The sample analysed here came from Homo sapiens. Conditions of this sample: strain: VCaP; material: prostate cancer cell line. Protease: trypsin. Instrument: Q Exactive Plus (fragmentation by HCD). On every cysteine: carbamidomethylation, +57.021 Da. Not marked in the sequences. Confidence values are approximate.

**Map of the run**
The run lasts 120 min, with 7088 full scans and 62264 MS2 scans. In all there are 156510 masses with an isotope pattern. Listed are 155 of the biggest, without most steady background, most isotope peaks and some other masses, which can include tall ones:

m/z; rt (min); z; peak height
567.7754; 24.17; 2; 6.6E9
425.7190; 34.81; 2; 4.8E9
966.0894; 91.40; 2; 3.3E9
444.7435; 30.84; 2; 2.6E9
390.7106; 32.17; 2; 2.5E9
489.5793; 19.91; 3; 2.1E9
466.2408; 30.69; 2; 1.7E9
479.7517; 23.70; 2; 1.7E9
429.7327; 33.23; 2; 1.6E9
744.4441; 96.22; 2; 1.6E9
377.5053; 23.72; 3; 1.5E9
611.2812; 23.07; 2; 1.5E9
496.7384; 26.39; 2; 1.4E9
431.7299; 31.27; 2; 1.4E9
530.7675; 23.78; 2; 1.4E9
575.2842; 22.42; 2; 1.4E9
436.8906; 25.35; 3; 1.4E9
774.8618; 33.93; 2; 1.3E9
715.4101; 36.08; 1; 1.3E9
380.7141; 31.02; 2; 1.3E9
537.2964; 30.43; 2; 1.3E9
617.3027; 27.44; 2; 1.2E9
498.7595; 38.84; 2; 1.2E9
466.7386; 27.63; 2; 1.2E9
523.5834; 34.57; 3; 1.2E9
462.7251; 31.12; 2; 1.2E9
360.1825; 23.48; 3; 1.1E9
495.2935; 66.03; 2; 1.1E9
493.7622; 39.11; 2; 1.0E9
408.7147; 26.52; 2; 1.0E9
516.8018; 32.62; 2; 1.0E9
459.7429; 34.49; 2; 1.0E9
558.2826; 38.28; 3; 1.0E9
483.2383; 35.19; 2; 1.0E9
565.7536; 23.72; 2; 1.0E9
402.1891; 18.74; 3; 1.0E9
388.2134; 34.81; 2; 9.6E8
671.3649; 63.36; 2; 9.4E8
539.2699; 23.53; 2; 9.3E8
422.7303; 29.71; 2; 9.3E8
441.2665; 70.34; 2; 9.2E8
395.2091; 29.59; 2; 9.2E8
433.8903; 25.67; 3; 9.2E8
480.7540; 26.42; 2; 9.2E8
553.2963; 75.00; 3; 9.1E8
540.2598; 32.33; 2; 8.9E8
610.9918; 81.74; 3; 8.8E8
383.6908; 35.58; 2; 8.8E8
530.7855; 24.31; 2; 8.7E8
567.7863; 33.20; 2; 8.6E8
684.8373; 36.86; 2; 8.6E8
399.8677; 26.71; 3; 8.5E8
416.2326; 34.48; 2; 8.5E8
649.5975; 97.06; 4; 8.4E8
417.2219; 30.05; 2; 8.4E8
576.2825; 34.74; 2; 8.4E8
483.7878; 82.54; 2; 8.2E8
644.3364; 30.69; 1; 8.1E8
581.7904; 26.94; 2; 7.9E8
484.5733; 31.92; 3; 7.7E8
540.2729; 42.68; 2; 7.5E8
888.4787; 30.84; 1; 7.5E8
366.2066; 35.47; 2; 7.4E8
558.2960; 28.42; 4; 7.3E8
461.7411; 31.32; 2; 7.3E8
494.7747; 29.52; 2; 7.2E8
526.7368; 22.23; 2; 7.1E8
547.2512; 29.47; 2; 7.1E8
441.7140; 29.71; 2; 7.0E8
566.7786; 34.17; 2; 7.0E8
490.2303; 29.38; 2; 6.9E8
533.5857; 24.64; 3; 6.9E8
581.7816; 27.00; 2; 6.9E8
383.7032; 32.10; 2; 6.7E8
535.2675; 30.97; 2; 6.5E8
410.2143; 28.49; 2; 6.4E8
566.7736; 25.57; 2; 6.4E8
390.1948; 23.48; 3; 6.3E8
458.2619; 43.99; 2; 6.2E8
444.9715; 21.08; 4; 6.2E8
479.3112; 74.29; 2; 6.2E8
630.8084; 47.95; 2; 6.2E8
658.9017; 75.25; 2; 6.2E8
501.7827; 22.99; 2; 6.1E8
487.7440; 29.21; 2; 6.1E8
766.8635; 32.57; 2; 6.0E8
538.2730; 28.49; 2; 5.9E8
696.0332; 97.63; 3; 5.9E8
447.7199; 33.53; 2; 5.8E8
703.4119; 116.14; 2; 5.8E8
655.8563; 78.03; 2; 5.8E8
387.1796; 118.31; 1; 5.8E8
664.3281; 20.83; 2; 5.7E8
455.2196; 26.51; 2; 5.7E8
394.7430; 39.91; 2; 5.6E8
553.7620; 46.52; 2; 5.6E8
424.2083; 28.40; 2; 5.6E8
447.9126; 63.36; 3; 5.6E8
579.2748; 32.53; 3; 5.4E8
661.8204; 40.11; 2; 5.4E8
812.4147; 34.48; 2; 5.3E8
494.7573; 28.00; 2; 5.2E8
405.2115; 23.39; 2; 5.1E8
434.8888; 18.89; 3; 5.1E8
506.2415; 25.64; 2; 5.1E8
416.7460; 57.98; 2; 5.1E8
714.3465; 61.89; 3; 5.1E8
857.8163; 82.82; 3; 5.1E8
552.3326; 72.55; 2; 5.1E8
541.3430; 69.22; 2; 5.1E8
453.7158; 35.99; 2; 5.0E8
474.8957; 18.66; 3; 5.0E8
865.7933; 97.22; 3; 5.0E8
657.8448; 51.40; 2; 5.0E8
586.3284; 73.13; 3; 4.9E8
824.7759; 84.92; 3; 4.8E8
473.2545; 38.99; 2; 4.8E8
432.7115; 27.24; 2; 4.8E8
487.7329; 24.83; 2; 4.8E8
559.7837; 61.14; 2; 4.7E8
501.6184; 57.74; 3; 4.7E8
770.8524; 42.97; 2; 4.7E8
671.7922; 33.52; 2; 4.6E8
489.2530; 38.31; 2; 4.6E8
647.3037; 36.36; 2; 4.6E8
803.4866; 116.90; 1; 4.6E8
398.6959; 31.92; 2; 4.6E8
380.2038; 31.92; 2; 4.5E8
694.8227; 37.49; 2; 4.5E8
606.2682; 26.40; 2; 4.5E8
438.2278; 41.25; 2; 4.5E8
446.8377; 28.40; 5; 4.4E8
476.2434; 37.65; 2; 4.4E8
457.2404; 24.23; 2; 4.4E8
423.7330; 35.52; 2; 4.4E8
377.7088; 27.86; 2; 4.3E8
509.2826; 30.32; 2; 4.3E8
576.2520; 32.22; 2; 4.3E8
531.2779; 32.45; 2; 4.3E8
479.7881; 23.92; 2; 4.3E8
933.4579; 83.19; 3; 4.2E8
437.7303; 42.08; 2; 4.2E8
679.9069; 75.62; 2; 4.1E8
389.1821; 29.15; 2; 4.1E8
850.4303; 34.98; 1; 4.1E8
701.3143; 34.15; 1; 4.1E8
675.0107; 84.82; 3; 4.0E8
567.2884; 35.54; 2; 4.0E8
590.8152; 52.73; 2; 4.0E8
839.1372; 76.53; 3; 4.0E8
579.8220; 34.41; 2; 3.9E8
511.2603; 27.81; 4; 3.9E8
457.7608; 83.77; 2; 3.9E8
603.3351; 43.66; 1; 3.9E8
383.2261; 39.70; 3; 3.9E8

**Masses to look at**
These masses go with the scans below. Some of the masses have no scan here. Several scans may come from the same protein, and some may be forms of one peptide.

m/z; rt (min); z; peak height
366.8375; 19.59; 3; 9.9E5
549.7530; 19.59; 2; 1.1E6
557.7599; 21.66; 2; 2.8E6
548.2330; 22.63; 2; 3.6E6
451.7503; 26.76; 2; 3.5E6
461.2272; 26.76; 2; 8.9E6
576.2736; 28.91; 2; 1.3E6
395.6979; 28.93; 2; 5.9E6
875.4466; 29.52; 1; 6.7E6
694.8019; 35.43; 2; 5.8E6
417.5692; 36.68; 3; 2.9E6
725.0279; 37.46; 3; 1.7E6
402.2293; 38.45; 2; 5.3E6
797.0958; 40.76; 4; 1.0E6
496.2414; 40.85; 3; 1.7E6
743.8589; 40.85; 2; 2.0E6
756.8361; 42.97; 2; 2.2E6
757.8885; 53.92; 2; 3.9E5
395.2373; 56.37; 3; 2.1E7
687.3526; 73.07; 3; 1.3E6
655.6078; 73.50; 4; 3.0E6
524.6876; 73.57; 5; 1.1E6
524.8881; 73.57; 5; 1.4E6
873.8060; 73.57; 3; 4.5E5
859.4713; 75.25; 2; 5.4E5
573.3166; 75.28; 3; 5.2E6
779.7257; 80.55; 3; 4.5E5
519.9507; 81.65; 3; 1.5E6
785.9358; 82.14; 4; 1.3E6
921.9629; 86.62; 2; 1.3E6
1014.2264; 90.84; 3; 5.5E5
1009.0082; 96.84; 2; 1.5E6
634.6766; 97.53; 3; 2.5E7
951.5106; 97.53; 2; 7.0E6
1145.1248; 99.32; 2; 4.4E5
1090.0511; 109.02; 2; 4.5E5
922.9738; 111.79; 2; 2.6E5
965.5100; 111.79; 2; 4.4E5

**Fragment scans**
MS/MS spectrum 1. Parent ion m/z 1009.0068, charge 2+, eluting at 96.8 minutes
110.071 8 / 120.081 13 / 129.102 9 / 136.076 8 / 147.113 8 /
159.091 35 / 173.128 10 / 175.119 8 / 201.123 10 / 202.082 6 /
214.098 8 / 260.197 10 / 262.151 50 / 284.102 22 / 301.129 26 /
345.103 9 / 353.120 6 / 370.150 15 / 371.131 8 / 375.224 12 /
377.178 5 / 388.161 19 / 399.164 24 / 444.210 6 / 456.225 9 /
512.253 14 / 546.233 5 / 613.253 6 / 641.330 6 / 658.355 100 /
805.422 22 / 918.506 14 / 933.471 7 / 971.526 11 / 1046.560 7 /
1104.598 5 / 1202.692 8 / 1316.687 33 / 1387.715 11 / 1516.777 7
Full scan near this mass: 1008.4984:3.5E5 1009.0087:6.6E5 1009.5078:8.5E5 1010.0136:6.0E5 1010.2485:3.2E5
Top candidate: WNSLEAPDSVLFPWDLK
Estimated confidence: 0.99
Source protein: Iron-responsive element-binding protein 2 (IREB2, P48200)
Interpreted peaks: 658.355 [y5], 159.091 [W immonium], 1316.687 [y11], 301.129 [b2], 399.164 [int PWD], 284.102 [b2-NH3], 805.422 [y6], 388.161 [b3], 370.150 [b3-H2O], 512.253 [int PWDL], 918.506 [y7], 120.081 [F immonium], 375.224 [y3], 1387.715 [y12], 260.197 [y2], 173.128 [int SL-CO], 201.123 [int SL], 129.102 [y1-H2O], 371.131 [b3-NH3], 147.113 [y1], 1516.777 [y13], 444.210 [int NSLE], 641.330 [y5-NH3], 202.082 [int NS], 1104.598 [y9], 546.233 [int FPWD]

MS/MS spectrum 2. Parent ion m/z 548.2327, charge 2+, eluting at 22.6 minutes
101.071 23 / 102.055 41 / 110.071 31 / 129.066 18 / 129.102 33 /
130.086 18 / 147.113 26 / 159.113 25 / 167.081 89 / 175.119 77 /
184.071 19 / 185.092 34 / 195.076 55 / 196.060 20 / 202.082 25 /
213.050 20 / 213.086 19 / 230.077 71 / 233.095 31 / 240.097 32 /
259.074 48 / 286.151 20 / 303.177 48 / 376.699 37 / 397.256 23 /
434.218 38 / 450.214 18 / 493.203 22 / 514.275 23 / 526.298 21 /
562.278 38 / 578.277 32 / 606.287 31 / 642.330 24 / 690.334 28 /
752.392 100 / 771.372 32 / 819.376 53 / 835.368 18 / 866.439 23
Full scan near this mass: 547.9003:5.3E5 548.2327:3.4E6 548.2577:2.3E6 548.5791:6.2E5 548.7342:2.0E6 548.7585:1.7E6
Top candidate: EM[Oxidation]EQQMQR
Estimated confidence: 0.99
Source protein: Carnitine O-palmitoyltransferase 1, liver isoform (CPT1A, P50416)
Interpreted peaks: 175.119 [y1], 819.376 [y6], 303.177 [y2], 259.074 [b2-H2O], 102.055 [a1], 434.218 [y3], 562.278 [y4], 690.334 [y5], 101.071 [Q immonium], 286.151 [y2-NH3], 213.086 [b2-CH4SO]
Probably co-isolated: NDNPEEHLK, charge 2, m/z 548.26; its peaks: 147.113 [y1], 230.077 [b2], 397.256 [y3], 526.298 [y4], 752.392 [y6], 866.439 [y7]

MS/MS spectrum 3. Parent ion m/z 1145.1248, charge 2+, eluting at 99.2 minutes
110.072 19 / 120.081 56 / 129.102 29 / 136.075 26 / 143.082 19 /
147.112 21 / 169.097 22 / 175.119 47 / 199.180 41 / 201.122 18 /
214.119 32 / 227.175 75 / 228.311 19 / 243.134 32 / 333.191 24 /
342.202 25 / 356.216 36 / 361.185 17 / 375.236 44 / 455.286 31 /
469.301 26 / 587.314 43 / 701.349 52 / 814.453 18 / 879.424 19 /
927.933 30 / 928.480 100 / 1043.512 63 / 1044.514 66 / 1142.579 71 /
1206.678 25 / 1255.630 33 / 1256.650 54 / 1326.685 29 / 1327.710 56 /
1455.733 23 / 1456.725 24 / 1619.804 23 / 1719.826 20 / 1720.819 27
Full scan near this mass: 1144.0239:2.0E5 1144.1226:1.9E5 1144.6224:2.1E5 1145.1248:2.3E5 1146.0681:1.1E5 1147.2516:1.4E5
Top candidate: unassigned

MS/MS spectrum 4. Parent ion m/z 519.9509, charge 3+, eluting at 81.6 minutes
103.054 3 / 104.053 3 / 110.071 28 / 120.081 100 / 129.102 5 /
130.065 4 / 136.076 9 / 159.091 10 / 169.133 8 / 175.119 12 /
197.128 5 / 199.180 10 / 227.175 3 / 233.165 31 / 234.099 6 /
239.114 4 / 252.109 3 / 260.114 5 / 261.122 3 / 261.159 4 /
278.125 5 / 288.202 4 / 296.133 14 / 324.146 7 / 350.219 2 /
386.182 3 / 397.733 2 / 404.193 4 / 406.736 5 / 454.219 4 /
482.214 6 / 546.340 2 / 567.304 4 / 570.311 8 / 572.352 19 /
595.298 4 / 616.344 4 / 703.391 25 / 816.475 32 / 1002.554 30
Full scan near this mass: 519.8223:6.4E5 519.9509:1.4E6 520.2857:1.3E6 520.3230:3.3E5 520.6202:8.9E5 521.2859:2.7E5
Top candidate: FLGTHWLMGNILR
Estimated confidence: 0.99
Source protein: Platelet-activating factor acetylhydrolase (PLA2G7, Q13093)
Interpreted peaks: 120.081 [F immonium], 816.475 [y7], 233.165 [a2], 1002.554 [y8], 110.071 [H immonium], 703.391 [y6], 572.352 [y5], 296.133 [int GTH], 175.119 [y1], 199.180 [int IL-CO], 159.091 [W immonium], 570.311 [y9++], 324.146 [int HW], 482.214 [int GTHW], 278.125 [int GTH-H2O], 288.202 [y2], 239.114 [int TH], 261.159 [b2], 227.175 [int IL], 104.053 [M immonium]

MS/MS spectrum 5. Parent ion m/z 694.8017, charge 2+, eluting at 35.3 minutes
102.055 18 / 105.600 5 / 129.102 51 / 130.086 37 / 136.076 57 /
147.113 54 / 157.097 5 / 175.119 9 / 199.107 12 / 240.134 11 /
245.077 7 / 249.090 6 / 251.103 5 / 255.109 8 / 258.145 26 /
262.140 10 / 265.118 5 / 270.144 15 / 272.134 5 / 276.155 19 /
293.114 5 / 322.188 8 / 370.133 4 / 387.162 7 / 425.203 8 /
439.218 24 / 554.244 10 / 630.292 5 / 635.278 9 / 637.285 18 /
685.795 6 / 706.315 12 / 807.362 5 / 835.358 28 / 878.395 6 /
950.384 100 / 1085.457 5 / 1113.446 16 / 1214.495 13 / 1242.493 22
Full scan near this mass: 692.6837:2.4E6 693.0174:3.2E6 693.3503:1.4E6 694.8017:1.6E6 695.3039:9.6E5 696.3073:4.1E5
Top candidate: DRDFTAEDYEK
Estimated confidence: 0.99
Source protein: Inositol hexakisphosphate and diphosphoinositol-pentakisphosphate kinase 2 (PPIP5K2, O43314)
Interpreted peaks: 950.384 [b8], 136.076 [Y immonium], 147.113 [y1], 129.102 [y1-H2O], 130.086 [y1-NH3], 835.358 [b7], 258.145 [y2-H2O], 439.218 [y3], 1242.493 [b10], 276.155 [y2], 102.055 [E immonium], 637.285 [y10++], 1113.446 [b9], 1214.495 [a10], 706.315 [b6], 554.244 [y4], 635.278 [b5], 255.109 [b2-NH3], 245.077 [int ED], 387.162 [b3], 685.795 [prec-H2O++], 293.114 [int YE], 272.134 [b2], 807.362 [a7], 265.118 [int YE-CO], 1085.457 [a9], 370.133 [b3-NH3]

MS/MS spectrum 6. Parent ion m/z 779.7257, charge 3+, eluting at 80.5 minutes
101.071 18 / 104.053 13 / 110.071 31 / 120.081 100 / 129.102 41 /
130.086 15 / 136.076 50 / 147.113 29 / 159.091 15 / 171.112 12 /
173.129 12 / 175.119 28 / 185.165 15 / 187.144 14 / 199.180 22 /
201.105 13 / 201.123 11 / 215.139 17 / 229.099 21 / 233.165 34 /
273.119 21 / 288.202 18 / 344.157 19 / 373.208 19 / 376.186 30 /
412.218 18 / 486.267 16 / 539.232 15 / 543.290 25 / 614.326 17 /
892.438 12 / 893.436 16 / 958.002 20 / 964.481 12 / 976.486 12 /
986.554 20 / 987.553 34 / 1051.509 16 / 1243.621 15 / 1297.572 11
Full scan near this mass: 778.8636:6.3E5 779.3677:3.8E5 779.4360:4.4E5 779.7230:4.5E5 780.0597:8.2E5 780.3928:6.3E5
Top candidate: TGNALPMFYVYDSYITKPEK
Estimated confidence: 0.90
Source protein: Glycoprotein endo-alpha-1,2-mannosidase (MANEA, Q5SRI9)
Interpreted peaks: 120.081 [F immonium], 136.076 [Y immonium], 129.102 [y1-H2O], 147.113 [y1], 273.119 [b3], 373.208 [y3], 344.157 [b4], 539.232 [int PMFY], 1243.621 [y10], 130.086 [y1-NH3], 104.053 [M immonium], 892.438 [y14++]

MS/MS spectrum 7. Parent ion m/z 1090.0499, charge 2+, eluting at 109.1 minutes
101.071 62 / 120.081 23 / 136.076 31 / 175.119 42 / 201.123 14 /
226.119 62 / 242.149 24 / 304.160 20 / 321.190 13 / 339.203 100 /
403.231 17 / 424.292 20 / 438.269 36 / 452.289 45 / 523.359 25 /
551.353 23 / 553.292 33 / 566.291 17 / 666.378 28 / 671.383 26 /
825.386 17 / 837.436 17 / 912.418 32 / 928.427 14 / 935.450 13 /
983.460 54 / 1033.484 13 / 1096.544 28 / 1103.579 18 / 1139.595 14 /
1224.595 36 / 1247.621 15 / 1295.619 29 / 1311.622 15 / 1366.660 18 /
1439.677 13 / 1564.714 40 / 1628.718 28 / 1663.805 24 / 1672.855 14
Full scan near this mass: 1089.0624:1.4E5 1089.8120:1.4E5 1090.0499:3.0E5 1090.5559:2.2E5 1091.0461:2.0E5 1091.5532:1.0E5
Top candidate: LPQLVDM[Oxidation]AAQIASGMAYVER
Estimated confidence: 0.99
Source protein: Proto-oncogene tyrosine-protein kinase Src (SRC, P12931)
Interpreted peaks: 339.203 [b3], 101.071 [Q immonium], 226.119 [int PQ], 983.460 [y9], 452.289 [b4], 175.119 [y1], 1224.595 [y11], 438.269 [int PQLV], 553.292 [int PQLVD], 912.418 [y8], 136.076 [Y immonium], 1295.619 [y12], 1628.718 [y15], 1096.544 [y10], 666.378 [b6], 523.359 [a5], 1663.805 [y16-CH4SO], 242.149 [int QL], 551.353 [b5], 424.292 [a4], 304.160 [y2], 1366.660 [y13], 403.231 [y3], 566.291 [y4], 825.386 [y7], 321.190 [b3-H2O]

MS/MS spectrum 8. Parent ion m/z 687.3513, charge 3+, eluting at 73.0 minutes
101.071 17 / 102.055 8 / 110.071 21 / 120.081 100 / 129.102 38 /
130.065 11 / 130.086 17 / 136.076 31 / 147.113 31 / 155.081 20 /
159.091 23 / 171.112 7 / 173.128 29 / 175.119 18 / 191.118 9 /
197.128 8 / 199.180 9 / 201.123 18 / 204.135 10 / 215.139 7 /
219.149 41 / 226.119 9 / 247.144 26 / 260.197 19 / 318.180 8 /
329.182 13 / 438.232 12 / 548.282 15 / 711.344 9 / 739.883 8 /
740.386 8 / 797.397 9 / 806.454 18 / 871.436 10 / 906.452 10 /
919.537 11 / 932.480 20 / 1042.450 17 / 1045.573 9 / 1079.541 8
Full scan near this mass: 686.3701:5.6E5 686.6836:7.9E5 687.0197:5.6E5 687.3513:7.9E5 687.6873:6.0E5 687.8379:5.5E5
Top candidate: LLNHVTQLVDSESWSFGK
Estimated confidence: 0.90
Source protein: Sister chromatid cohesion protein DCC1 (DSCC1, Q9BVC3)
Interpreted peaks: 120.081 [F immonium], 129.102 [y1-H2O], 147.113 [y1], 159.091 [W immonium], 110.071 [H immonium], 806.454 [b7], 1042.450 [y9], 101.071 [Q immonium], 130.086 [y1-NH3], 329.182 [int VTQ], 438.232 [y4], 919.537 [b8], 204.135 [y2], 711.344 [y6], 199.180 [a2], 102.055 [E immonium]

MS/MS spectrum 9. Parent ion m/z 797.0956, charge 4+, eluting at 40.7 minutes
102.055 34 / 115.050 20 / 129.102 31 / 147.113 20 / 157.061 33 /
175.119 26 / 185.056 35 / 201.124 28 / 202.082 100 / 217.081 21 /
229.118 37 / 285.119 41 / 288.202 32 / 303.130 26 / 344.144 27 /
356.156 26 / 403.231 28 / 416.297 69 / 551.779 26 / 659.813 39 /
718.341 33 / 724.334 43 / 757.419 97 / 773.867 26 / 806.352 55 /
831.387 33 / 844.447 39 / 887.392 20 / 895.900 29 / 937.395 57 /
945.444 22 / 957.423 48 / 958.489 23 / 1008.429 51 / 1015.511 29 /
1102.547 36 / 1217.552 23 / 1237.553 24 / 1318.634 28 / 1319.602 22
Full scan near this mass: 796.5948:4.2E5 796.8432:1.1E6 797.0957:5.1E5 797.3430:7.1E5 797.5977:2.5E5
Top candidate: SNTACDGDKESEVEDVETDSGNSPEDLRK via the M+2 peak
Estimated confidence: 0.99
Source protein: Mesoderm induction early response protein 3 (MIER3, Q7Z3K6)
Interpreted peaks: 202.082 [b2], 757.419 [y6], 416.297 [y3], 937.395 [y25+++], 724.334 [y13++], 285.119 [b3-H2O], 844.447 [y7], 659.813 [y12++], 229.118 [int EV], 1102.547 [y10], 185.056 [b2-NH3], 102.055 [E immonium], 831.387 [y15++], 129.102 [y1-H2O], 895.900 [y16++], 1015.511 [y9], 1318.634 [y12], 201.124 [int EV-CO], 344.144 [int VED], 773.867 [y14++], 356.156 [b4-H2O], 303.130 [b3], 551.779 [y10++], 958.489 [y8], 1217.552 [y11], 945.444 [y17++], 217.081 [int ES], 887.392 [y16-NH3++], 147.113 [y1]

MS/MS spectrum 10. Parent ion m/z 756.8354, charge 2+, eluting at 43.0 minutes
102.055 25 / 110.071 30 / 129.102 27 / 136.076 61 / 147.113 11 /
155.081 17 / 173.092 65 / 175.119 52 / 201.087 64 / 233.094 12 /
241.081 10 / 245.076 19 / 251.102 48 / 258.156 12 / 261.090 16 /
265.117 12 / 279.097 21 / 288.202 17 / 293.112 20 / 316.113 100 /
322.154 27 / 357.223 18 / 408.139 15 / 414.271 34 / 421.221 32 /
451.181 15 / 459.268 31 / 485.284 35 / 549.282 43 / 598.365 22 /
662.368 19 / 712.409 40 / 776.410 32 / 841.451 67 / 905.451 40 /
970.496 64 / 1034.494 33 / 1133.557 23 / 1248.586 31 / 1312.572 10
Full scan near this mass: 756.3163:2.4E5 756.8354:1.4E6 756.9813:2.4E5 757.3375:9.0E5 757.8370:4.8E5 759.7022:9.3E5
Top candidate: AEDYEENLQVM[Oxidation]R
Estimated confidence: 0.99
Source protein: Kinesin-like protein KIF23 (KIF23, Q02241)
Interpreted peaks: 316.113 [b3], 841.451 [y7-CH4SO], 173.092 [a2], 970.496 [y8-CH4SO], 201.087 [b2], 136.076 [Y immonium], 175.119 [y1], 251.102 [int DY-CO], 549.282 [y4], 905.451 [y7], 712.409 [y6-CH4SO], 485.284 [y4-CH4SO], 1034.494 [y8], 776.410 [y6], 421.221 [y3], 1248.586 [y10-CH4SO], 322.154 [y2], 102.055 [E immonium], 1133.557 [y9-CH4SO], 598.365 [y5-CH4SO], 279.097 [int DY], 293.112 [int YE], 662.368 [y5], 245.076 [int ED], 357.223 [y3-CH4SO], 408.139 [int EDY], 265.117 [int YE-CO], 258.156 [y2-CH4SO], 1312.572 [y10]

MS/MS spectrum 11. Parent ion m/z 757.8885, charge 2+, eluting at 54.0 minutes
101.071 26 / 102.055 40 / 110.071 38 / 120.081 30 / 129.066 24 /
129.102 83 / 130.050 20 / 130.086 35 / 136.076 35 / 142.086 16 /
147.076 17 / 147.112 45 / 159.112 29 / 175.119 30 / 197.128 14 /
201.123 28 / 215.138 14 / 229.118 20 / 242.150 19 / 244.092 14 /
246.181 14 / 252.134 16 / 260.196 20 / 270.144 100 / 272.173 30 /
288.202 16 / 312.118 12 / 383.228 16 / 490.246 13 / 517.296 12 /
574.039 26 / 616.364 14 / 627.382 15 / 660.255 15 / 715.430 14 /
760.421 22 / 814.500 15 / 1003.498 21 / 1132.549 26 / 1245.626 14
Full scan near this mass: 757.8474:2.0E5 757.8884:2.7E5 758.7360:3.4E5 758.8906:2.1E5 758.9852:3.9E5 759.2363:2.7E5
Top candidate: [Formyl]-LQIENEAAKDEVK
Estimated confidence: 0.85
Source protein: Kinesin heavy chain isoform 5C (KIF5C, O60282)
Interpreted peaks: 270.144 [b2], 129.102 [y1-H2O], 147.112 [y1], 102.055 [E immonium], 130.086 [y1-NH3], 101.071 [Q immonium], 1132.549 [y10], 760.421 [y7], 1003.498 [y9], 242.150 [a2], 383.228 [b3], 142.086 [b1], 252.134 [b2-H2O], 1245.626 [y11], 246.181 [y2], 490.246 [y4]

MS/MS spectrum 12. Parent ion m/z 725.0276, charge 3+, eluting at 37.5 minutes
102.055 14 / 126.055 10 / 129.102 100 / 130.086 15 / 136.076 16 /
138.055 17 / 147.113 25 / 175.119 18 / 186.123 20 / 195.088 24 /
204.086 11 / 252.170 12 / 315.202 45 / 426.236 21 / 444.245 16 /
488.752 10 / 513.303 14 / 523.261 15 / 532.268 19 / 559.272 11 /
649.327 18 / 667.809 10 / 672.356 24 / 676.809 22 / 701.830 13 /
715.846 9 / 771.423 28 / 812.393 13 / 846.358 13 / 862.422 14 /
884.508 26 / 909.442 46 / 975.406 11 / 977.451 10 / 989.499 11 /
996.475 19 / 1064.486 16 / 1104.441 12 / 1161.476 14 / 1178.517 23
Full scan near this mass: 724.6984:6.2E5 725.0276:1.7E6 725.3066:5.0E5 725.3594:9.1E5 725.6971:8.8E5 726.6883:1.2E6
Top candidate: KGNAEGSSDEEGKLVIDEPAK
Estimated confidence: 0.99
Source protein: Hepatoma-derived growth factor (HDGF, P51858)
Interpreted peaks: 129.102 [y1-H2O], 315.202 [y3], 771.423 [y7], 884.508 [y8], 147.113 [y1], 672.356 [y6], 426.236 [y4-H2O], 186.123 [b2], 444.245 [y4], 130.086 [y1-NH3], 102.055 [E immonium], 846.358 [b9], 701.830 [b14++], 1104.441 [b11], 559.272 [y5], 975.406 [b10]

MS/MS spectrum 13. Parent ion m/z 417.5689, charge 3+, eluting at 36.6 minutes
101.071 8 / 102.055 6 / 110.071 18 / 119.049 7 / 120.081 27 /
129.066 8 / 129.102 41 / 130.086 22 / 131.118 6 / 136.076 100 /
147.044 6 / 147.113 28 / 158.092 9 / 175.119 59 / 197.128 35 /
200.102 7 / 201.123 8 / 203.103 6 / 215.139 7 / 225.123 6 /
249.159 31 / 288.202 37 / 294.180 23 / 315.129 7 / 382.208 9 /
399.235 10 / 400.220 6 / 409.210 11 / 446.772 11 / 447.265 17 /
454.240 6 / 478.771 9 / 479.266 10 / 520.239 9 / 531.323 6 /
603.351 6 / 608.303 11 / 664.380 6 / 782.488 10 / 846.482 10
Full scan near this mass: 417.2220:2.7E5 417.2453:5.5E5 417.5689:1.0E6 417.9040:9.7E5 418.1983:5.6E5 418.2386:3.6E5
Top candidate: YLQSVRPLM[Oxidation]K
Estimated confidence: 0.60
Source protein: Carnitine O-palmitoyltransferase 1, liver isoform (CPT1A, P50416), if the peptide is right
Interpreted peaks: 136.076 [Y immonium], 129.102 [y1-H2O], 249.159 [a2], 147.113 [y1], 130.086 [y1-NH3], 479.266 [y8-NH3++], 782.488 [y7-CH4SO], 846.482 [y7], 478.771 [y8-H2O++], 101.071 [Q immonium]

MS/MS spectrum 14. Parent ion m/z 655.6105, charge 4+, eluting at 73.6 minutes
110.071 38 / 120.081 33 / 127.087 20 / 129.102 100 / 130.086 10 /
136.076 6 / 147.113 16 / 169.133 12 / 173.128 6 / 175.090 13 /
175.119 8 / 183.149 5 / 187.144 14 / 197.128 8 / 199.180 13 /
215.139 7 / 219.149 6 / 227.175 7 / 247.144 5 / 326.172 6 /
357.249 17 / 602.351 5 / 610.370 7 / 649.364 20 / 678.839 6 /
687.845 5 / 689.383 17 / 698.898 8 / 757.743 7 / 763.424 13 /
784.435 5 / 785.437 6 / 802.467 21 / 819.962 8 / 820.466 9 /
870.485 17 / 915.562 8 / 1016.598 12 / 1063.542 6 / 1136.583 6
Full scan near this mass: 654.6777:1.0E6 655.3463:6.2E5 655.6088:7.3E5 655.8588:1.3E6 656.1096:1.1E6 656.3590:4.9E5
Top candidate: AMKPVETHSLQMLHTILSTGSPLK
Estimated confidence: 0.90
Source protein: Acetoacetyl-CoA synthetase (AACS, Q86V21)
Interpreted peaks: 129.102 [y1-H2O], 110.071 [H immonium], 802.467 [y8], 689.383 [y7], 357.249 [y3], 147.113 [y1], 175.090 [a2], 763.424 [y14++], 1016.598 [y10], 130.086 [y1-NH3], 820.466 [y15++ 13C], 819.962 [y15++], 785.437 [y8-NH3], 326.172 [int PVE], 602.351 [y6]

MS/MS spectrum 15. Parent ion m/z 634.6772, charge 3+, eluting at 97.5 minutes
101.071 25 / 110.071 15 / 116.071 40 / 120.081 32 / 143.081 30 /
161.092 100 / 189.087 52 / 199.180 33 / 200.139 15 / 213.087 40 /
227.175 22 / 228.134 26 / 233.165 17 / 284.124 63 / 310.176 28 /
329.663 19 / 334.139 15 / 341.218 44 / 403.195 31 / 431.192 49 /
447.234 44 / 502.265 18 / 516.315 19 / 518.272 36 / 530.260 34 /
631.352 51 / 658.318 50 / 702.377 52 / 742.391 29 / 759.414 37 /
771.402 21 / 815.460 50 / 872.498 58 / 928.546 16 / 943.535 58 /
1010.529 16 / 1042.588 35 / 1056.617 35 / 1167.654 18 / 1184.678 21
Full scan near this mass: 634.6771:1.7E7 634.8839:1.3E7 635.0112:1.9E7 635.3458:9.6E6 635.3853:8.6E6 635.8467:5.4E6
Top candidate: TSPDAFVQLALQLAHYK
Estimated confidence: 0.99
Source protein: Carnitine O-palmitoyltransferase 1, liver isoform (CPT1A, P50416)
Interpreted peaks: 161.092 [a2], 284.124 [int PDA], 943.535 [y8], 872.498 [y7], 189.087 [b2], 631.352 [y5], 658.318 [int PDAFVQ], 431.192 [int PDAF], 447.234 [y3], 341.218 [int VQL], 213.087 [int PD], 759.414 [y6], 518.272 [y4], 1056.617 [y9], 530.260 [int PDAFV], 120.081 [F immonium], 742.391 [y6-NH3], 310.176 [y2], 228.134 [int VQ], 101.071 [Q immonium], 1184.678 [y10], 1167.654 [y10-NH3], 334.139 [int DAF], 200.139 [int VQ-CO], 110.071 [H immonium]

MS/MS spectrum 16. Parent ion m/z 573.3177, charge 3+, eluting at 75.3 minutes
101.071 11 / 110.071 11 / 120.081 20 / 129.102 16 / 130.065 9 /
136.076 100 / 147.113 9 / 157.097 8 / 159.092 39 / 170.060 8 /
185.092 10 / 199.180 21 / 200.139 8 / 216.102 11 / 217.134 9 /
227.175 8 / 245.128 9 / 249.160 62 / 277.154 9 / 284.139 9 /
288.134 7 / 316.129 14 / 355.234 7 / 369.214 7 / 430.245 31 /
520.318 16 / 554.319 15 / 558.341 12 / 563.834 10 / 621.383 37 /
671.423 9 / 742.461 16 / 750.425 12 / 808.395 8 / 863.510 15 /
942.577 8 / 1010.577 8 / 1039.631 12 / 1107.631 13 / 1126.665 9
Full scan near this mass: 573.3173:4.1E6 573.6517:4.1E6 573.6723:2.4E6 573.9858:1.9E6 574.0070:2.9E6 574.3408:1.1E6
Top candidate: YLWESPSLAIKPWK
Estimated confidence: 0.99
Source protein: Elongator complex protein 1 (ELP1, O95163)
Interpreted peaks: 136.076 [Y immonium], 249.160 [a2], 159.092 [W immonium], 430.245 [y3], 129.102 [y1-H2O], 742.461 [y6], 520.318 [y9++], 316.129 [int WE], 1039.631 [y9], 558.341 [y4], 185.092 [int SP], 563.834 [y10++], 1126.665 [y10], 284.139 [int PW], 147.113 [y1], 277.154 [b2], 671.423 [y5], 942.577 [y8], 157.097 [int SP-CO], 369.214 [int PSLA], 288.134 [int WE-CO]
Probably co-isolated: LLQVASPFLEPHLVR, charge 3, m/z 573.67; its peaks: 227.175 [b2], 355.234 [b3], 621.383 [y5], 750.425 [y6], 863.510 [y7], 1010.577 [y8], 1107.631 [y9]

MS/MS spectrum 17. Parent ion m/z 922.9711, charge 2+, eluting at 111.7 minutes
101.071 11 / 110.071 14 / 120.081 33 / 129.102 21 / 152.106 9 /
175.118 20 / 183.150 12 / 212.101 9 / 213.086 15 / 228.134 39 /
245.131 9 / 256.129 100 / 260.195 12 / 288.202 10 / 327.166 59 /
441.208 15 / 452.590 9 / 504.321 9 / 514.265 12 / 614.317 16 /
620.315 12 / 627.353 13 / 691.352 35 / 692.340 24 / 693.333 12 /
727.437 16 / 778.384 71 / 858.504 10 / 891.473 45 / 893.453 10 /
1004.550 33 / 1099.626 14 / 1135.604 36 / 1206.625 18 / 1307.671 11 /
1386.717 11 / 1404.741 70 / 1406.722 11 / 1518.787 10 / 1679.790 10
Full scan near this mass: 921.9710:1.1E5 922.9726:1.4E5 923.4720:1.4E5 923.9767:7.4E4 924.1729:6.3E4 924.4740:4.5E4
Top candidate: [Formyl]-NIANPTAMLLSASNMLR
Estimated confidence: 0.90
Source protein: Isocitrate dehydrogenase [NAD] subunit beta, mitochondrial (IDH3B, O43837)
Interpreted peaks: 256.129 [b2], 778.384 [y7], 1404.741 [y13], 327.166 [b3], 891.473 [y8], 228.134 [a2], 1135.604 [y10], 691.352 [y6], 1004.550 [y9], 692.340 [b7-H2O], 175.118 [y1], 1206.625 [y11], 441.208 [b4], 627.353 [int PTAMLL], 620.315 [y5], 514.265 [int PTAML], 1307.671 [y12], 1386.717 [y13-H2O], 1518.787 [y14], 288.202 [y2], 212.101 [int NP], 245.131 [int ML]

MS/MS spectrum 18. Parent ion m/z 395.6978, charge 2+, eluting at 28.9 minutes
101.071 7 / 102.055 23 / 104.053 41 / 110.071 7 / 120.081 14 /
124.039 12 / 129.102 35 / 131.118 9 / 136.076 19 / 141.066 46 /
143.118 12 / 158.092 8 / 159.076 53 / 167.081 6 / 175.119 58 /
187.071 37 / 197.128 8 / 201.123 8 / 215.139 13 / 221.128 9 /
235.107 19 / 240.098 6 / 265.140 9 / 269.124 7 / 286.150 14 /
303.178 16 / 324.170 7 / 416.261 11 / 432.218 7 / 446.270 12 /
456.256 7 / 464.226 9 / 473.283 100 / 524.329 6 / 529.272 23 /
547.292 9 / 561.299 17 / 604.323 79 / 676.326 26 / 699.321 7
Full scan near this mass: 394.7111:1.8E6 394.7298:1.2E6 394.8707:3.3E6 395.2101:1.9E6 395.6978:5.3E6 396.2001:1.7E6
Top candidate: GEMGLQR
Estimated confidence: 0.99
Source protein: Peptide-N(4)-(N-acetyl-beta-glucosaminyl)asparagine amidase (NGLY1, Q96IV0)
Interpreted peaks: 473.283 [y4], 604.323 [y5], 175.119 [y1], 159.076 [a2], 104.053 [M immonium], 187.071 [b2], 102.055 [E immonium], 303.178 [y2], 286.150 [y2-NH3], 416.261 [y3], 158.092 [y1-NH3], 456.256 [y4-NH3], 101.071 [Q immonium]

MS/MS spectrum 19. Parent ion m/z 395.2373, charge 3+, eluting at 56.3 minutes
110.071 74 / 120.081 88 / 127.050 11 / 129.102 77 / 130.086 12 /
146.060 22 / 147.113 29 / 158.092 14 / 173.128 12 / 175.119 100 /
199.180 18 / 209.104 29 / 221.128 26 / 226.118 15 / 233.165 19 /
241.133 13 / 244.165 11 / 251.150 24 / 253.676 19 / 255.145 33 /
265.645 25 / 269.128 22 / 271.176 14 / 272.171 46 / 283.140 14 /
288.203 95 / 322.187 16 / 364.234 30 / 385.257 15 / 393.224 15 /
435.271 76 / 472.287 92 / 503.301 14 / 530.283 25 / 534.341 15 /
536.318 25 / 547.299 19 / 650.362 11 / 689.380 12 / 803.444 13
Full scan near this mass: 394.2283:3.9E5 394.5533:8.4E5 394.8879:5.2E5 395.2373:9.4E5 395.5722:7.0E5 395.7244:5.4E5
Top candidate: LLHAVNTFLR
Estimated confidence: 0.99
Source protein: Isoform 2 of Cytoplasmic FMR1-interacting protein 1 (CYFIP1, Q7L576-2)
Interpreted peaks: 175.119 [y1], 288.203 [y2], 120.081 [F immonium], 435.271 [b4], 110.071 [H immonium], 364.234 [b3], 209.104 [int HA], 536.318 [y4], 251.150 [int LH], 199.180 [a2], 322.187 [int LHA], 534.341 [b5], 158.092 [y1-NH3], 271.176 [y2-NH3], 803.444 [y7-NH3], 650.362 [y5]

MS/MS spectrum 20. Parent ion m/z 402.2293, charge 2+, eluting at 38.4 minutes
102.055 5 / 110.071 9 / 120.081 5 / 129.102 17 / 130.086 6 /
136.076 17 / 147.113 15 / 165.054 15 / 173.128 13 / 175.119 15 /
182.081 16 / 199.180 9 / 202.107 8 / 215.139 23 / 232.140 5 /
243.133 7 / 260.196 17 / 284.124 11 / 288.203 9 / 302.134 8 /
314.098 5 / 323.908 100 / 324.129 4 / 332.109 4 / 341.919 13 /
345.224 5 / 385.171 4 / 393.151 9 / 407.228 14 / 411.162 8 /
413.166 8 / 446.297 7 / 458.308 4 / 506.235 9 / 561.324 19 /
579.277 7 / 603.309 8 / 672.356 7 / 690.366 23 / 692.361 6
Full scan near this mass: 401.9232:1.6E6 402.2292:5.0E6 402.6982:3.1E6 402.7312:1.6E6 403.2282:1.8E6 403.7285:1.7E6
Top candidate: LEDSVLK
Estimated confidence: 0.90
Competing matches: IEETALK 0.05
Different peptides fit this precursor.
Source protein: Splicing regulator SDE2 (SDE2, Q6IQ49)
Interpreted peaks (first sequence): 215.139 [a2], 690.366 [y6], 561.324 [y5], 260.196 [y2], 129.102 [y1-H2O], 147.113 [y1], 284.124 [int DSV-H2O], 302.134 [int DSV], 243.133 [b2], 446.297 [y4], 672.356 [y6-H2O], 130.086 [y1-NH3], 102.055 [E immonium], 314.098 [int EDS-H2O], 332.109 [int EDS]

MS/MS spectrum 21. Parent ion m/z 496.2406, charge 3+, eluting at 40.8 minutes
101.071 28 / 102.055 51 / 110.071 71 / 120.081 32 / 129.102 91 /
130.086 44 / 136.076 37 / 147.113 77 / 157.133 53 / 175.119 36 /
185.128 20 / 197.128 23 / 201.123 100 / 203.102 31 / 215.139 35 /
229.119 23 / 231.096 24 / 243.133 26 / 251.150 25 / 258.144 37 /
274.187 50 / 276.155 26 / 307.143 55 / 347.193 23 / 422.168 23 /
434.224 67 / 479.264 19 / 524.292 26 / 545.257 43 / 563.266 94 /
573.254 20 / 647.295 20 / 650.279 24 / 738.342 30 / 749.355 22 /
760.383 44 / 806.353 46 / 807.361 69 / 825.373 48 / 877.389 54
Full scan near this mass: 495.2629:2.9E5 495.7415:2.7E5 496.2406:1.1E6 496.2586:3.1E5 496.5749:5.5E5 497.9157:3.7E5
Top candidate: N[Deamidated]IIHGSDSVESAEK
Estimated confidence: 0.98
Source protein: Nucleoside diphosphate kinase A (NME1, P15531)
Interpreted peaks: 201.123 [a2], 563.266 [y5], 129.102 [y1-H2O], 147.113 [y1], 110.071 [H immonium], 807.361 [b8-H2O], 434.224 [y4], 102.055 [E immonium], 825.373 [b8], 130.086 [y1-NH3], 545.257 [y5-H2O], 258.144 [y2-H2O], 738.342 [b7], 276.155 [y2], 251.150 [int IH], 229.119 [b2], 347.193 [y3], 573.254 [y11++], 479.264 [b4]

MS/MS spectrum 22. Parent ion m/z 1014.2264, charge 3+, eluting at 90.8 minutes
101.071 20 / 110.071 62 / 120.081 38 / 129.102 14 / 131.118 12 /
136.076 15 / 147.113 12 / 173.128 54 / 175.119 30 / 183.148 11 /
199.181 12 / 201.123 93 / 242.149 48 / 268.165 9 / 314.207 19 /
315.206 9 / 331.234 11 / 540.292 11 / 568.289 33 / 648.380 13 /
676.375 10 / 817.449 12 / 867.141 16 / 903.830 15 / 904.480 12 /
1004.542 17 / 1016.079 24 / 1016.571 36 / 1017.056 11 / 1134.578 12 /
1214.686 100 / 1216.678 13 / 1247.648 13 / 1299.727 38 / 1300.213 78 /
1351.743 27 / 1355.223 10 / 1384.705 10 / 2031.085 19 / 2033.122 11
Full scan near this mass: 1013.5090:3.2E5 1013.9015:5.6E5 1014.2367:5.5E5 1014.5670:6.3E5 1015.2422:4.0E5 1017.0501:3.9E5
Top candidate: TVIQPGIYHPDIQ[Deamidated]LLHPINLEFLVNR
Estimated confidence: 0.55
Competing matches: TVIQ[Deamidated]PGIYHPDIQLLHPINLEFLVNR 0.15; TVIQPGIYHPDIQLLHPINLEFLVNR via the M+1 peak 0.15
Source protein: Intermembrane lipid transfer protein VPS13C (VPS13C, Q709C8), if the peptide is right
Interpreted peaks (first sequence): 1214.686 [y10], 201.123 [b2], 1300.213 [y22++], 110.071 [H immonium], 173.128 [a2], 242.149 [int IQ], 120.081 [F immonium], 1016.571 [y17++], 568.289 [int PGIYH], 175.119 [y1], 1351.743 [y11], 101.071 [Q immonium], 314.207 [b3], 1004.542 [y8], 136.076 [Y immonium], 648.380 [y5], 1355.223 [y23-H2O++], 676.375 [y11++], 268.165 [int PGI]

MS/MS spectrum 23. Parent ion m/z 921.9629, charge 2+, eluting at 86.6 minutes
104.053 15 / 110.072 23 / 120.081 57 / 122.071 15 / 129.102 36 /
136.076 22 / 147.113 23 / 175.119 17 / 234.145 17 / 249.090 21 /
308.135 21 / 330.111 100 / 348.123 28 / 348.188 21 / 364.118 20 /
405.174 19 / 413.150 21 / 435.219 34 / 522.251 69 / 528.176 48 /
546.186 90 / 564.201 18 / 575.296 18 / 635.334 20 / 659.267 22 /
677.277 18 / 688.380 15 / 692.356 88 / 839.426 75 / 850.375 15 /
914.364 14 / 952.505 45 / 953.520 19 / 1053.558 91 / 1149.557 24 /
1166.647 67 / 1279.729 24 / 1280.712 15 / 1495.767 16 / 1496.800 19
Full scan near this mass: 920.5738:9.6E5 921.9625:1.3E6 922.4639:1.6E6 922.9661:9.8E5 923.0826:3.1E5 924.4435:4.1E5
Top candidate: EAM[Oxidation]TDIITLFGLSSNSK
Estimated confidence: 0.99
Source protein: Carnitine O-palmitoyltransferase 1, liver isoform (CPT1A, P50416)
Interpreted peaks: 330.111 [b3-H2O], 1053.558 [y10], 546.186 [b5-H2O], 692.356 [y7], 839.426 [y8], 522.251 [y5], 1166.647 [y11], 120.081 [F immonium], 952.505 [y9], 129.102 [y1-H2O], 435.219 [y4], 348.123 [b3], 1279.729 [y12], 147.113 [y1], 659.267 [b6-H2O], 348.188 [y3], 249.090 [int M[Oxidation]T], 364.118 [int M[Oxidation]TD], 635.334 [y6], 564.201 [b5], 677.277 [b6], 234.145 [y2], 104.053 [M immonium]

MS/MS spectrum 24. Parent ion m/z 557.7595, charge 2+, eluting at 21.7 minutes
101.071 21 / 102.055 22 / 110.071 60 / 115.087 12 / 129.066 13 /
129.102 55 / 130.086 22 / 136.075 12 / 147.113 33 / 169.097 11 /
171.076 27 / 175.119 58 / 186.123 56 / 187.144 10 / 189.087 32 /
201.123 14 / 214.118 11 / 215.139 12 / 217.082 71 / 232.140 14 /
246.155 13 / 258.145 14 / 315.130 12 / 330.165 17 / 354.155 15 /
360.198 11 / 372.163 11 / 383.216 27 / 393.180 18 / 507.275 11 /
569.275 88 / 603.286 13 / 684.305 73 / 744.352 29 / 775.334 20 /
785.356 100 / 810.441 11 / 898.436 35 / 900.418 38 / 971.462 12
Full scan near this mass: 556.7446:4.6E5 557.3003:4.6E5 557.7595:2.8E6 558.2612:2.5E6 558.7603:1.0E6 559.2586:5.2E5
Top candidate: TDLTN[Deamidated]GEHAR
Estimated confidence: 0.99
Source protein: Brefeldin A-inhibited guanine nucleotide-exchange protein 2 (ARFGEF2, Q9Y6D5)
Interpreted peaks: 785.356 [y7], 569.275 [y5], 684.305 [y6], 217.082 [b2], 110.071 [H immonium], 175.119 [y1], 898.436 [y8], 189.087 [a2], 383.216 [y3], 102.055 [E immonium], 393.180 [y7++], 330.165 [b3], 246.155 [y2], 215.139 [int LT], 187.144 [int LT-CO]

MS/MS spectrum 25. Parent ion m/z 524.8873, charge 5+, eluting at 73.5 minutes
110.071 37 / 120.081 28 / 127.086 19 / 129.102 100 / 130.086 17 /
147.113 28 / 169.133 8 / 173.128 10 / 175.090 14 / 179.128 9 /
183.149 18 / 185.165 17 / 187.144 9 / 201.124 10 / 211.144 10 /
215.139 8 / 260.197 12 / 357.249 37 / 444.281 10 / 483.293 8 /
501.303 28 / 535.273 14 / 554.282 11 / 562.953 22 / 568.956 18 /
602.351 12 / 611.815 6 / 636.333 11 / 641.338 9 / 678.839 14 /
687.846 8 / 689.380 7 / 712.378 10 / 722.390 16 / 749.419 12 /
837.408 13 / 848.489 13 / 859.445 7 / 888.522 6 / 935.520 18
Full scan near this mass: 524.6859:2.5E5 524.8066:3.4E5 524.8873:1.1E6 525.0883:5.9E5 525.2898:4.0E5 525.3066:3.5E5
Top candidate: AMKPVETHSLQMLHTILSTGSPLK via the M+1 peak
Estimated confidence: 0.90
Source protein: Acetoacetyl-CoA synthetase (AACS, Q86V21)
Interpreted peaks: 129.102 [y1-H2O], 110.071 [H immonium], 357.249 [y3], 501.303 [y5], 147.113 [y1], 568.956 [b15+++], 130.086 [y1-NH3], 175.090 [a2], 535.273 [b14+++], 602.351 [y6], 260.197 [y2], 444.281 [y4], 179.128 [y3++], 483.293 [y5-H2O], 689.380 [y7], 611.815 [b11++]

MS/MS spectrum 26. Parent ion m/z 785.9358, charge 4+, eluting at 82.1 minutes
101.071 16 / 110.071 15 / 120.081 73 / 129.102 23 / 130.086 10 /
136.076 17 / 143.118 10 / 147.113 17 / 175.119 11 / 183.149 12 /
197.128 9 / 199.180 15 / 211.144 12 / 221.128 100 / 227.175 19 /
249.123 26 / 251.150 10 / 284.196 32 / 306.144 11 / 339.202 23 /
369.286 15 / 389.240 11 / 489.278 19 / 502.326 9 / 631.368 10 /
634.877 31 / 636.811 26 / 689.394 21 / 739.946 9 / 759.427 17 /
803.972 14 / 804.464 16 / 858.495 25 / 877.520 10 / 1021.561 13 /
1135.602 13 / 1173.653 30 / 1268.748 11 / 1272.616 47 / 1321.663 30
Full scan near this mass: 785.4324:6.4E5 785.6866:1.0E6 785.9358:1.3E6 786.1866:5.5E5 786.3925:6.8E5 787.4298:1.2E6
Top candidate: IHKDHLIGIGIAPLQFLPGENADSLGLSGR via the M+2 peak
Estimated confidence: 0.90
Source protein: Iron-responsive element-binding protein 2 (IREB2, P48200)
Interpreted peaks: 120.081 [F immonium], 1272.616 [y13], 284.196 [int LIG], 634.877 [b12++], 636.811 [y13++], 339.202 [int PLQ], 689.394 [y7], 489.278 [y5], 101.071 [Q immonium], 110.071 [H immonium], 803.972 [b15++], 175.119 [y1], 1268.748 [b12], 251.150 [b2], 739.946 [b14++]

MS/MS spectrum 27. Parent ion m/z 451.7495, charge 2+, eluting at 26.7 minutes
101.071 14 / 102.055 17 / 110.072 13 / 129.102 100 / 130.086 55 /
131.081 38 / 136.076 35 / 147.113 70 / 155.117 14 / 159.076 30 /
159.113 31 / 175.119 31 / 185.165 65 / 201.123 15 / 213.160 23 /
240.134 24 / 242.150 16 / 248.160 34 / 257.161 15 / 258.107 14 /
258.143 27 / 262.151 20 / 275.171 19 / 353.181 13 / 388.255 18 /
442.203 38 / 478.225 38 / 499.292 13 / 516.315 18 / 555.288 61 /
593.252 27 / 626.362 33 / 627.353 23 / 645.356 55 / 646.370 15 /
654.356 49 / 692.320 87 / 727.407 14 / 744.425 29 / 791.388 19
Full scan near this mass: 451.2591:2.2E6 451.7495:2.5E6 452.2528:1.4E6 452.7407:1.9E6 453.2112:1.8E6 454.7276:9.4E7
Top candidate: ASVEQLQK
Estimated confidence: 0.98
Source protein: Peptide-N(4)-(N-acetyl-beta-glucosaminyl)asparagine amidase (NGLY1, Q96IV0)
Interpreted peaks: 129.102 [y1-H2O], 147.113 [y1], 645.356 [y5], 130.086 [y1-NH3], 131.081 [a2], 159.076 [b2], 744.425 [y6], 258.143 [b3], 240.134 [b3-H2O], 275.171 [y2], 388.255 [y3], 516.315 [y4], 102.055 [E immonium], 257.161 [y2-H2O], 101.071 [Q immonium], 499.292 [y4-NH3]

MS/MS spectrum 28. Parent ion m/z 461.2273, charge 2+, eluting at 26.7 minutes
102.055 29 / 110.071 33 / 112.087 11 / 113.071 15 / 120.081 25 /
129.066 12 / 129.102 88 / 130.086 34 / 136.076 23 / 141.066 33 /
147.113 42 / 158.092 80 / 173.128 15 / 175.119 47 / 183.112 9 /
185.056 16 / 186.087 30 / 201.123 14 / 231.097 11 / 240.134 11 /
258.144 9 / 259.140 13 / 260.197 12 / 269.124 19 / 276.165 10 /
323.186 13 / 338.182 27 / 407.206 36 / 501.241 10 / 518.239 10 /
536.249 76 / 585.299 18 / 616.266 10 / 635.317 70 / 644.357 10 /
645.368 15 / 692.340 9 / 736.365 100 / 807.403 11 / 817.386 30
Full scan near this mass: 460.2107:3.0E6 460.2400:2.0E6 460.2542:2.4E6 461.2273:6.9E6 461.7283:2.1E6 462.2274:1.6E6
Top candidate: NATVEMTR
Estimated confidence: 0.99
Source protein: Mothers against decapentaplegic homolog 2 (SMAD2, Q15796)
Interpreted peaks: 736.365 [y6], 158.092 [a2], 536.249 [y4], 635.317 [y5], 175.119 [y1], 407.206 [y3], 186.087 [b2], 102.055 [E immonium], 269.124 [b3-H2O], 173.128 [int TV-CO], 201.123 [int TV], 259.140 [a3], 807.403 [y7], 112.087 [R-NH3 immonium], 518.239 [y4-H2O], 276.165 [y2], 183.112 [int TV-H2O]

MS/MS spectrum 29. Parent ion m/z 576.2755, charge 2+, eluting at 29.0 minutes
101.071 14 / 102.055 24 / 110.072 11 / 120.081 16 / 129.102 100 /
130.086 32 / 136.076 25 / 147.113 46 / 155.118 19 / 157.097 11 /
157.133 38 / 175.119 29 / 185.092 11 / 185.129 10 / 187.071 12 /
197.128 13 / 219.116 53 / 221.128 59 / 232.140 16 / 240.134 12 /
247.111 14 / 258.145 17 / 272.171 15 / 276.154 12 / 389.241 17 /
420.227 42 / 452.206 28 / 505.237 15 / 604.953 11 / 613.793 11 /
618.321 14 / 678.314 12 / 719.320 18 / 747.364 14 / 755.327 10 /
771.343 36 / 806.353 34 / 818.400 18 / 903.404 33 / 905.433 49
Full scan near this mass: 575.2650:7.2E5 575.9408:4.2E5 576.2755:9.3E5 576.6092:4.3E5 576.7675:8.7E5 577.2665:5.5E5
Top candidate: M[Oxidation]VSAEISENR
Estimated confidence: 0.99
Source protein: Splicing regulator SDE2 (SDE2, Q6IQ49)
Interpreted peaks: 219.116 [a2], 905.433 [y8], 175.119 [y1], 102.055 [E immonium], 818.400 [y7], 258.145 [int VSA], 505.237 [y4], 247.111 [b2], 618.321 [y5], 747.364 [y6], 240.134 [int VSA-H2O]

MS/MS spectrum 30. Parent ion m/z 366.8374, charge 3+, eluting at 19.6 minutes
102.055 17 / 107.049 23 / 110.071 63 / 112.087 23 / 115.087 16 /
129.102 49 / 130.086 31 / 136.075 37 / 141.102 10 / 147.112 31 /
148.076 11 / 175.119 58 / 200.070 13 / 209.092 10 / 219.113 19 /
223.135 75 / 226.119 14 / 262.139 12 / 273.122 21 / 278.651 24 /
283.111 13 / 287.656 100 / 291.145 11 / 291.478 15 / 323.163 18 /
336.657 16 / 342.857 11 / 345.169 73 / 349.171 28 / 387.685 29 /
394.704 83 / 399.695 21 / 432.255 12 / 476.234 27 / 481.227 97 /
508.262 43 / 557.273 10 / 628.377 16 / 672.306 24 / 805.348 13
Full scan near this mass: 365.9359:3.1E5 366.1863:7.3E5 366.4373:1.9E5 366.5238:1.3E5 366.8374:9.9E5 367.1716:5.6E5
Top candidate: M[Oxidation]YVDENRR
Estimated confidence: 0.99
Source protein: Brefeldin A-inhibited guanine nucleotide-exchange protein 2 (ARFGEF2, Q9Y6D5)
Interpreted peaks: 287.656 [y4++], 394.704 [y6++], 223.135 [y3++], 345.169 [y5++], 175.119 [y1], 136.075 [Y immonium], 476.234 [y7++], 278.651 [y4-H2O++], 672.306 [y5-NH3], 112.087 [R-NH3 immonium], 102.055 [E immonium], 336.657 [y5-NH3++], 283.111 [a2], 557.273 [y4-NH3]

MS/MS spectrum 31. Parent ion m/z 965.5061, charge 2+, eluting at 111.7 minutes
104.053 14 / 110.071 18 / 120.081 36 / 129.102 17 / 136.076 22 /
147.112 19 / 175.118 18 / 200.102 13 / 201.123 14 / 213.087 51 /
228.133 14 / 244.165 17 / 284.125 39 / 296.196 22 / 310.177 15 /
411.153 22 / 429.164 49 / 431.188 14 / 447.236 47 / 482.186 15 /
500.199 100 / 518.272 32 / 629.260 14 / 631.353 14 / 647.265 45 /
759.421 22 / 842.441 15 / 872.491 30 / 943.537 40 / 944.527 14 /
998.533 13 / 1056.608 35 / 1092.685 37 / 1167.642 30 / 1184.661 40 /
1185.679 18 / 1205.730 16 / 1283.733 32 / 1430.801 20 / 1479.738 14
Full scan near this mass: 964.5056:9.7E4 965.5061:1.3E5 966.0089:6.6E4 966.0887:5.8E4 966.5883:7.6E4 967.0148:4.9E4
Compared with scan 15, this peptide measures about 27.99 Da heavier. The peaks in common include that scan's y3, y4, y5, y6, y7, y8, y9 and y10.
Top candidate: [Formyl]-TSPDAFVQLALQLAHYK
Estimated confidence: 0.85
Source protein: Carnitine O-palmitoyltransferase 1, liver isoform (CPT1A, P50416)
Interpreted peaks: 500.199 [b5], 213.087 [int PD], 429.164 [b4], 447.236 [y3], 647.265 [b6], 1184.661 [y10], 943.537 [y8], 284.125 [int PDA], 120.081 [F immonium], 1056.608 [y9], 1283.733 [y11], 518.272 [y4], 1167.642 [y10-NH3], 872.491 [y7], 759.421 [y6], 411.153 [b4-H2O], 136.076 [Y immonium], 1430.801 [y12], 147.112 [y1], 110.071 [H immonium], 129.102 [y1-H2O], 310.177 [y2], 482.186 [b5-H2O], 629.260 [b6-H2O], 631.353 [y5], 228.133 [int VQ], 431.188 [int PDAF]

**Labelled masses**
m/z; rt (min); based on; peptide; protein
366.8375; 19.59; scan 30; M[Oxidation]YVDENRR; ARFGEF2
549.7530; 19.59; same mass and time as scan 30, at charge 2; M[Oxidation]YVDENRR; ARFGEF2
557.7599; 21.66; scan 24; TDLTN[Deamidated]GEHAR; ARFGEF2
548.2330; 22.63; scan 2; EM[Oxidation]EQQMQR; CPT1A
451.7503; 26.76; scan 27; ASVEQLQK; NGLY1
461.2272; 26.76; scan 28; NATVEMTR; SMAD2
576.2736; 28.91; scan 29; M[Oxidation]VSAEISENR; SDE2
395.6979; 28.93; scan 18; GEMGLQR; NGLY1
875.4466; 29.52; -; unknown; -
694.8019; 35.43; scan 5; DRDFTAEDYEK; PPIP5K2
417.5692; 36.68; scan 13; YLQSVRPLM[Oxidation]K (uncertain); CPT1A, if the peptide is right
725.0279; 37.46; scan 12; KGNAEGSSDEEGKLVIDEPAK; HDGF
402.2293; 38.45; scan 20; LEDSVLK; SDE2
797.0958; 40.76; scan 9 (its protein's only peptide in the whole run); SNTACDGDKESEVEDVETDSGNSPEDLRK via the M+2 peak; MIER3 (rests on one peptide)
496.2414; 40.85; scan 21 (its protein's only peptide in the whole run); N[Deamidated]IIHGSDSVESAEK; NME1 (rests on one peptide)
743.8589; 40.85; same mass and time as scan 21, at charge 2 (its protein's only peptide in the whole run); N[Deamidated]IIHGSDSVESAEK; NME1 (rests on one peptide)
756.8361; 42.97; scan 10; AEDYEENLQVM[Oxidation]R; KIF23
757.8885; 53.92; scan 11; [Formyl]-LQIENEAAKDEVK; KIF5C
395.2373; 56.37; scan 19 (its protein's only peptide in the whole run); LLHAVNTFLR; CYFIP1 (rests on one peptide)
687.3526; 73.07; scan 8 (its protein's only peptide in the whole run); LLNHVTQLVDSESWSFGK; DSCC1 (rests on one peptide)
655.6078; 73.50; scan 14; AMKPVETHSLQMLHTILSTGSPLK; AACS
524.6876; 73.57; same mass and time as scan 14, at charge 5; AMKPVETHSLQMLHTILSTGSPLK; AACS
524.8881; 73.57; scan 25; AMKPVETHSLQMLHTILSTGSPLK via the M+1 peak; AACS
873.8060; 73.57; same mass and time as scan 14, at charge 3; AMKPVETHSLQMLHTILSTGSPLK; AACS
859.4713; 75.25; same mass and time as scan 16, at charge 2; YLWESPSLAIKPWK; ELP1
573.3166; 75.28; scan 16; YLWESPSLAIKPWK; ELP1
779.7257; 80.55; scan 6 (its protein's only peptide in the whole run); TGNALPMFYVYDSYITKPEK; MANEA (rests on one peptide)
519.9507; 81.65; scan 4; FLGTHWLMGNILR; PLA2G7
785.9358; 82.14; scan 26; IHKDHLIGIGIAPLQFLPGENADSLGLSGR via the M+2 peak; IREB2
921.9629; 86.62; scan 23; EAM[Oxidation]TDIITLFGLSSNSK; CPT1A
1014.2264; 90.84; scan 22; TVIQPGIYHPDIQ[Deamidated]LLHPINLEFLVNR (uncertain); VPS13C, if the peptide is right
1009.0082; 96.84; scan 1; WNSLEAPDSVLFPWDLK; IREB2
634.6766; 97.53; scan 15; TSPDAFVQLALQLAHYK; CPT1A
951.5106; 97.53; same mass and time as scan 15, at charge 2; TSPDAFVQLALQLAHYK; CPT1A
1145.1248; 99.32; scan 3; unknown; -
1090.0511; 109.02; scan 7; LPQLVDM[Oxidation]AAQIASGMAYVER; SRC
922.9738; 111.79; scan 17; [Formyl]-NIANPTAMLLSASNMLR; IDH3B
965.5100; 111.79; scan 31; [Formyl]-TSPDAFVQLALQLAHYK; CPT1A

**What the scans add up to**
- Scans 1 and 26: 2 peptides of Iron-responsive element-binding protein 2 (IREB2, P48200). These scans cover residues 698-714 and 878-907 of its 963 residues.
- Scans 2, 15, 23 and 31: 3 peptides of Carnitine O-palmitoyltransferase 1, liver isoform (CPT1A, P50416). These scans cover residues 358-365, 564-580 and 756-772 of its 773 residues. Scan 13 may belong here too.
- Scans 18 and 27: 2 peptides of Peptide-N(4)-(N-acetyl-beta-glucosaminyl)asparagine amidase (NGLY1, Q96IV0). These scans cover residues 93-100 and 470-476 of its 654 residues.
- Scans 20 and 29: 2 peptides of Splicing regulator SDE2 (SDE2, Q6IQ49). These scans cover residues 167-173 and 182-191 of its 451 residues.
- Scans 24 and 30: 2 peptides of Brefeldin A-inhibited guanine nucleotide-exchange protein 2 (ARFGEF2, Q9Y6D5). These scans cover residues 248-257 and 1669-1676 of its 1785 residues.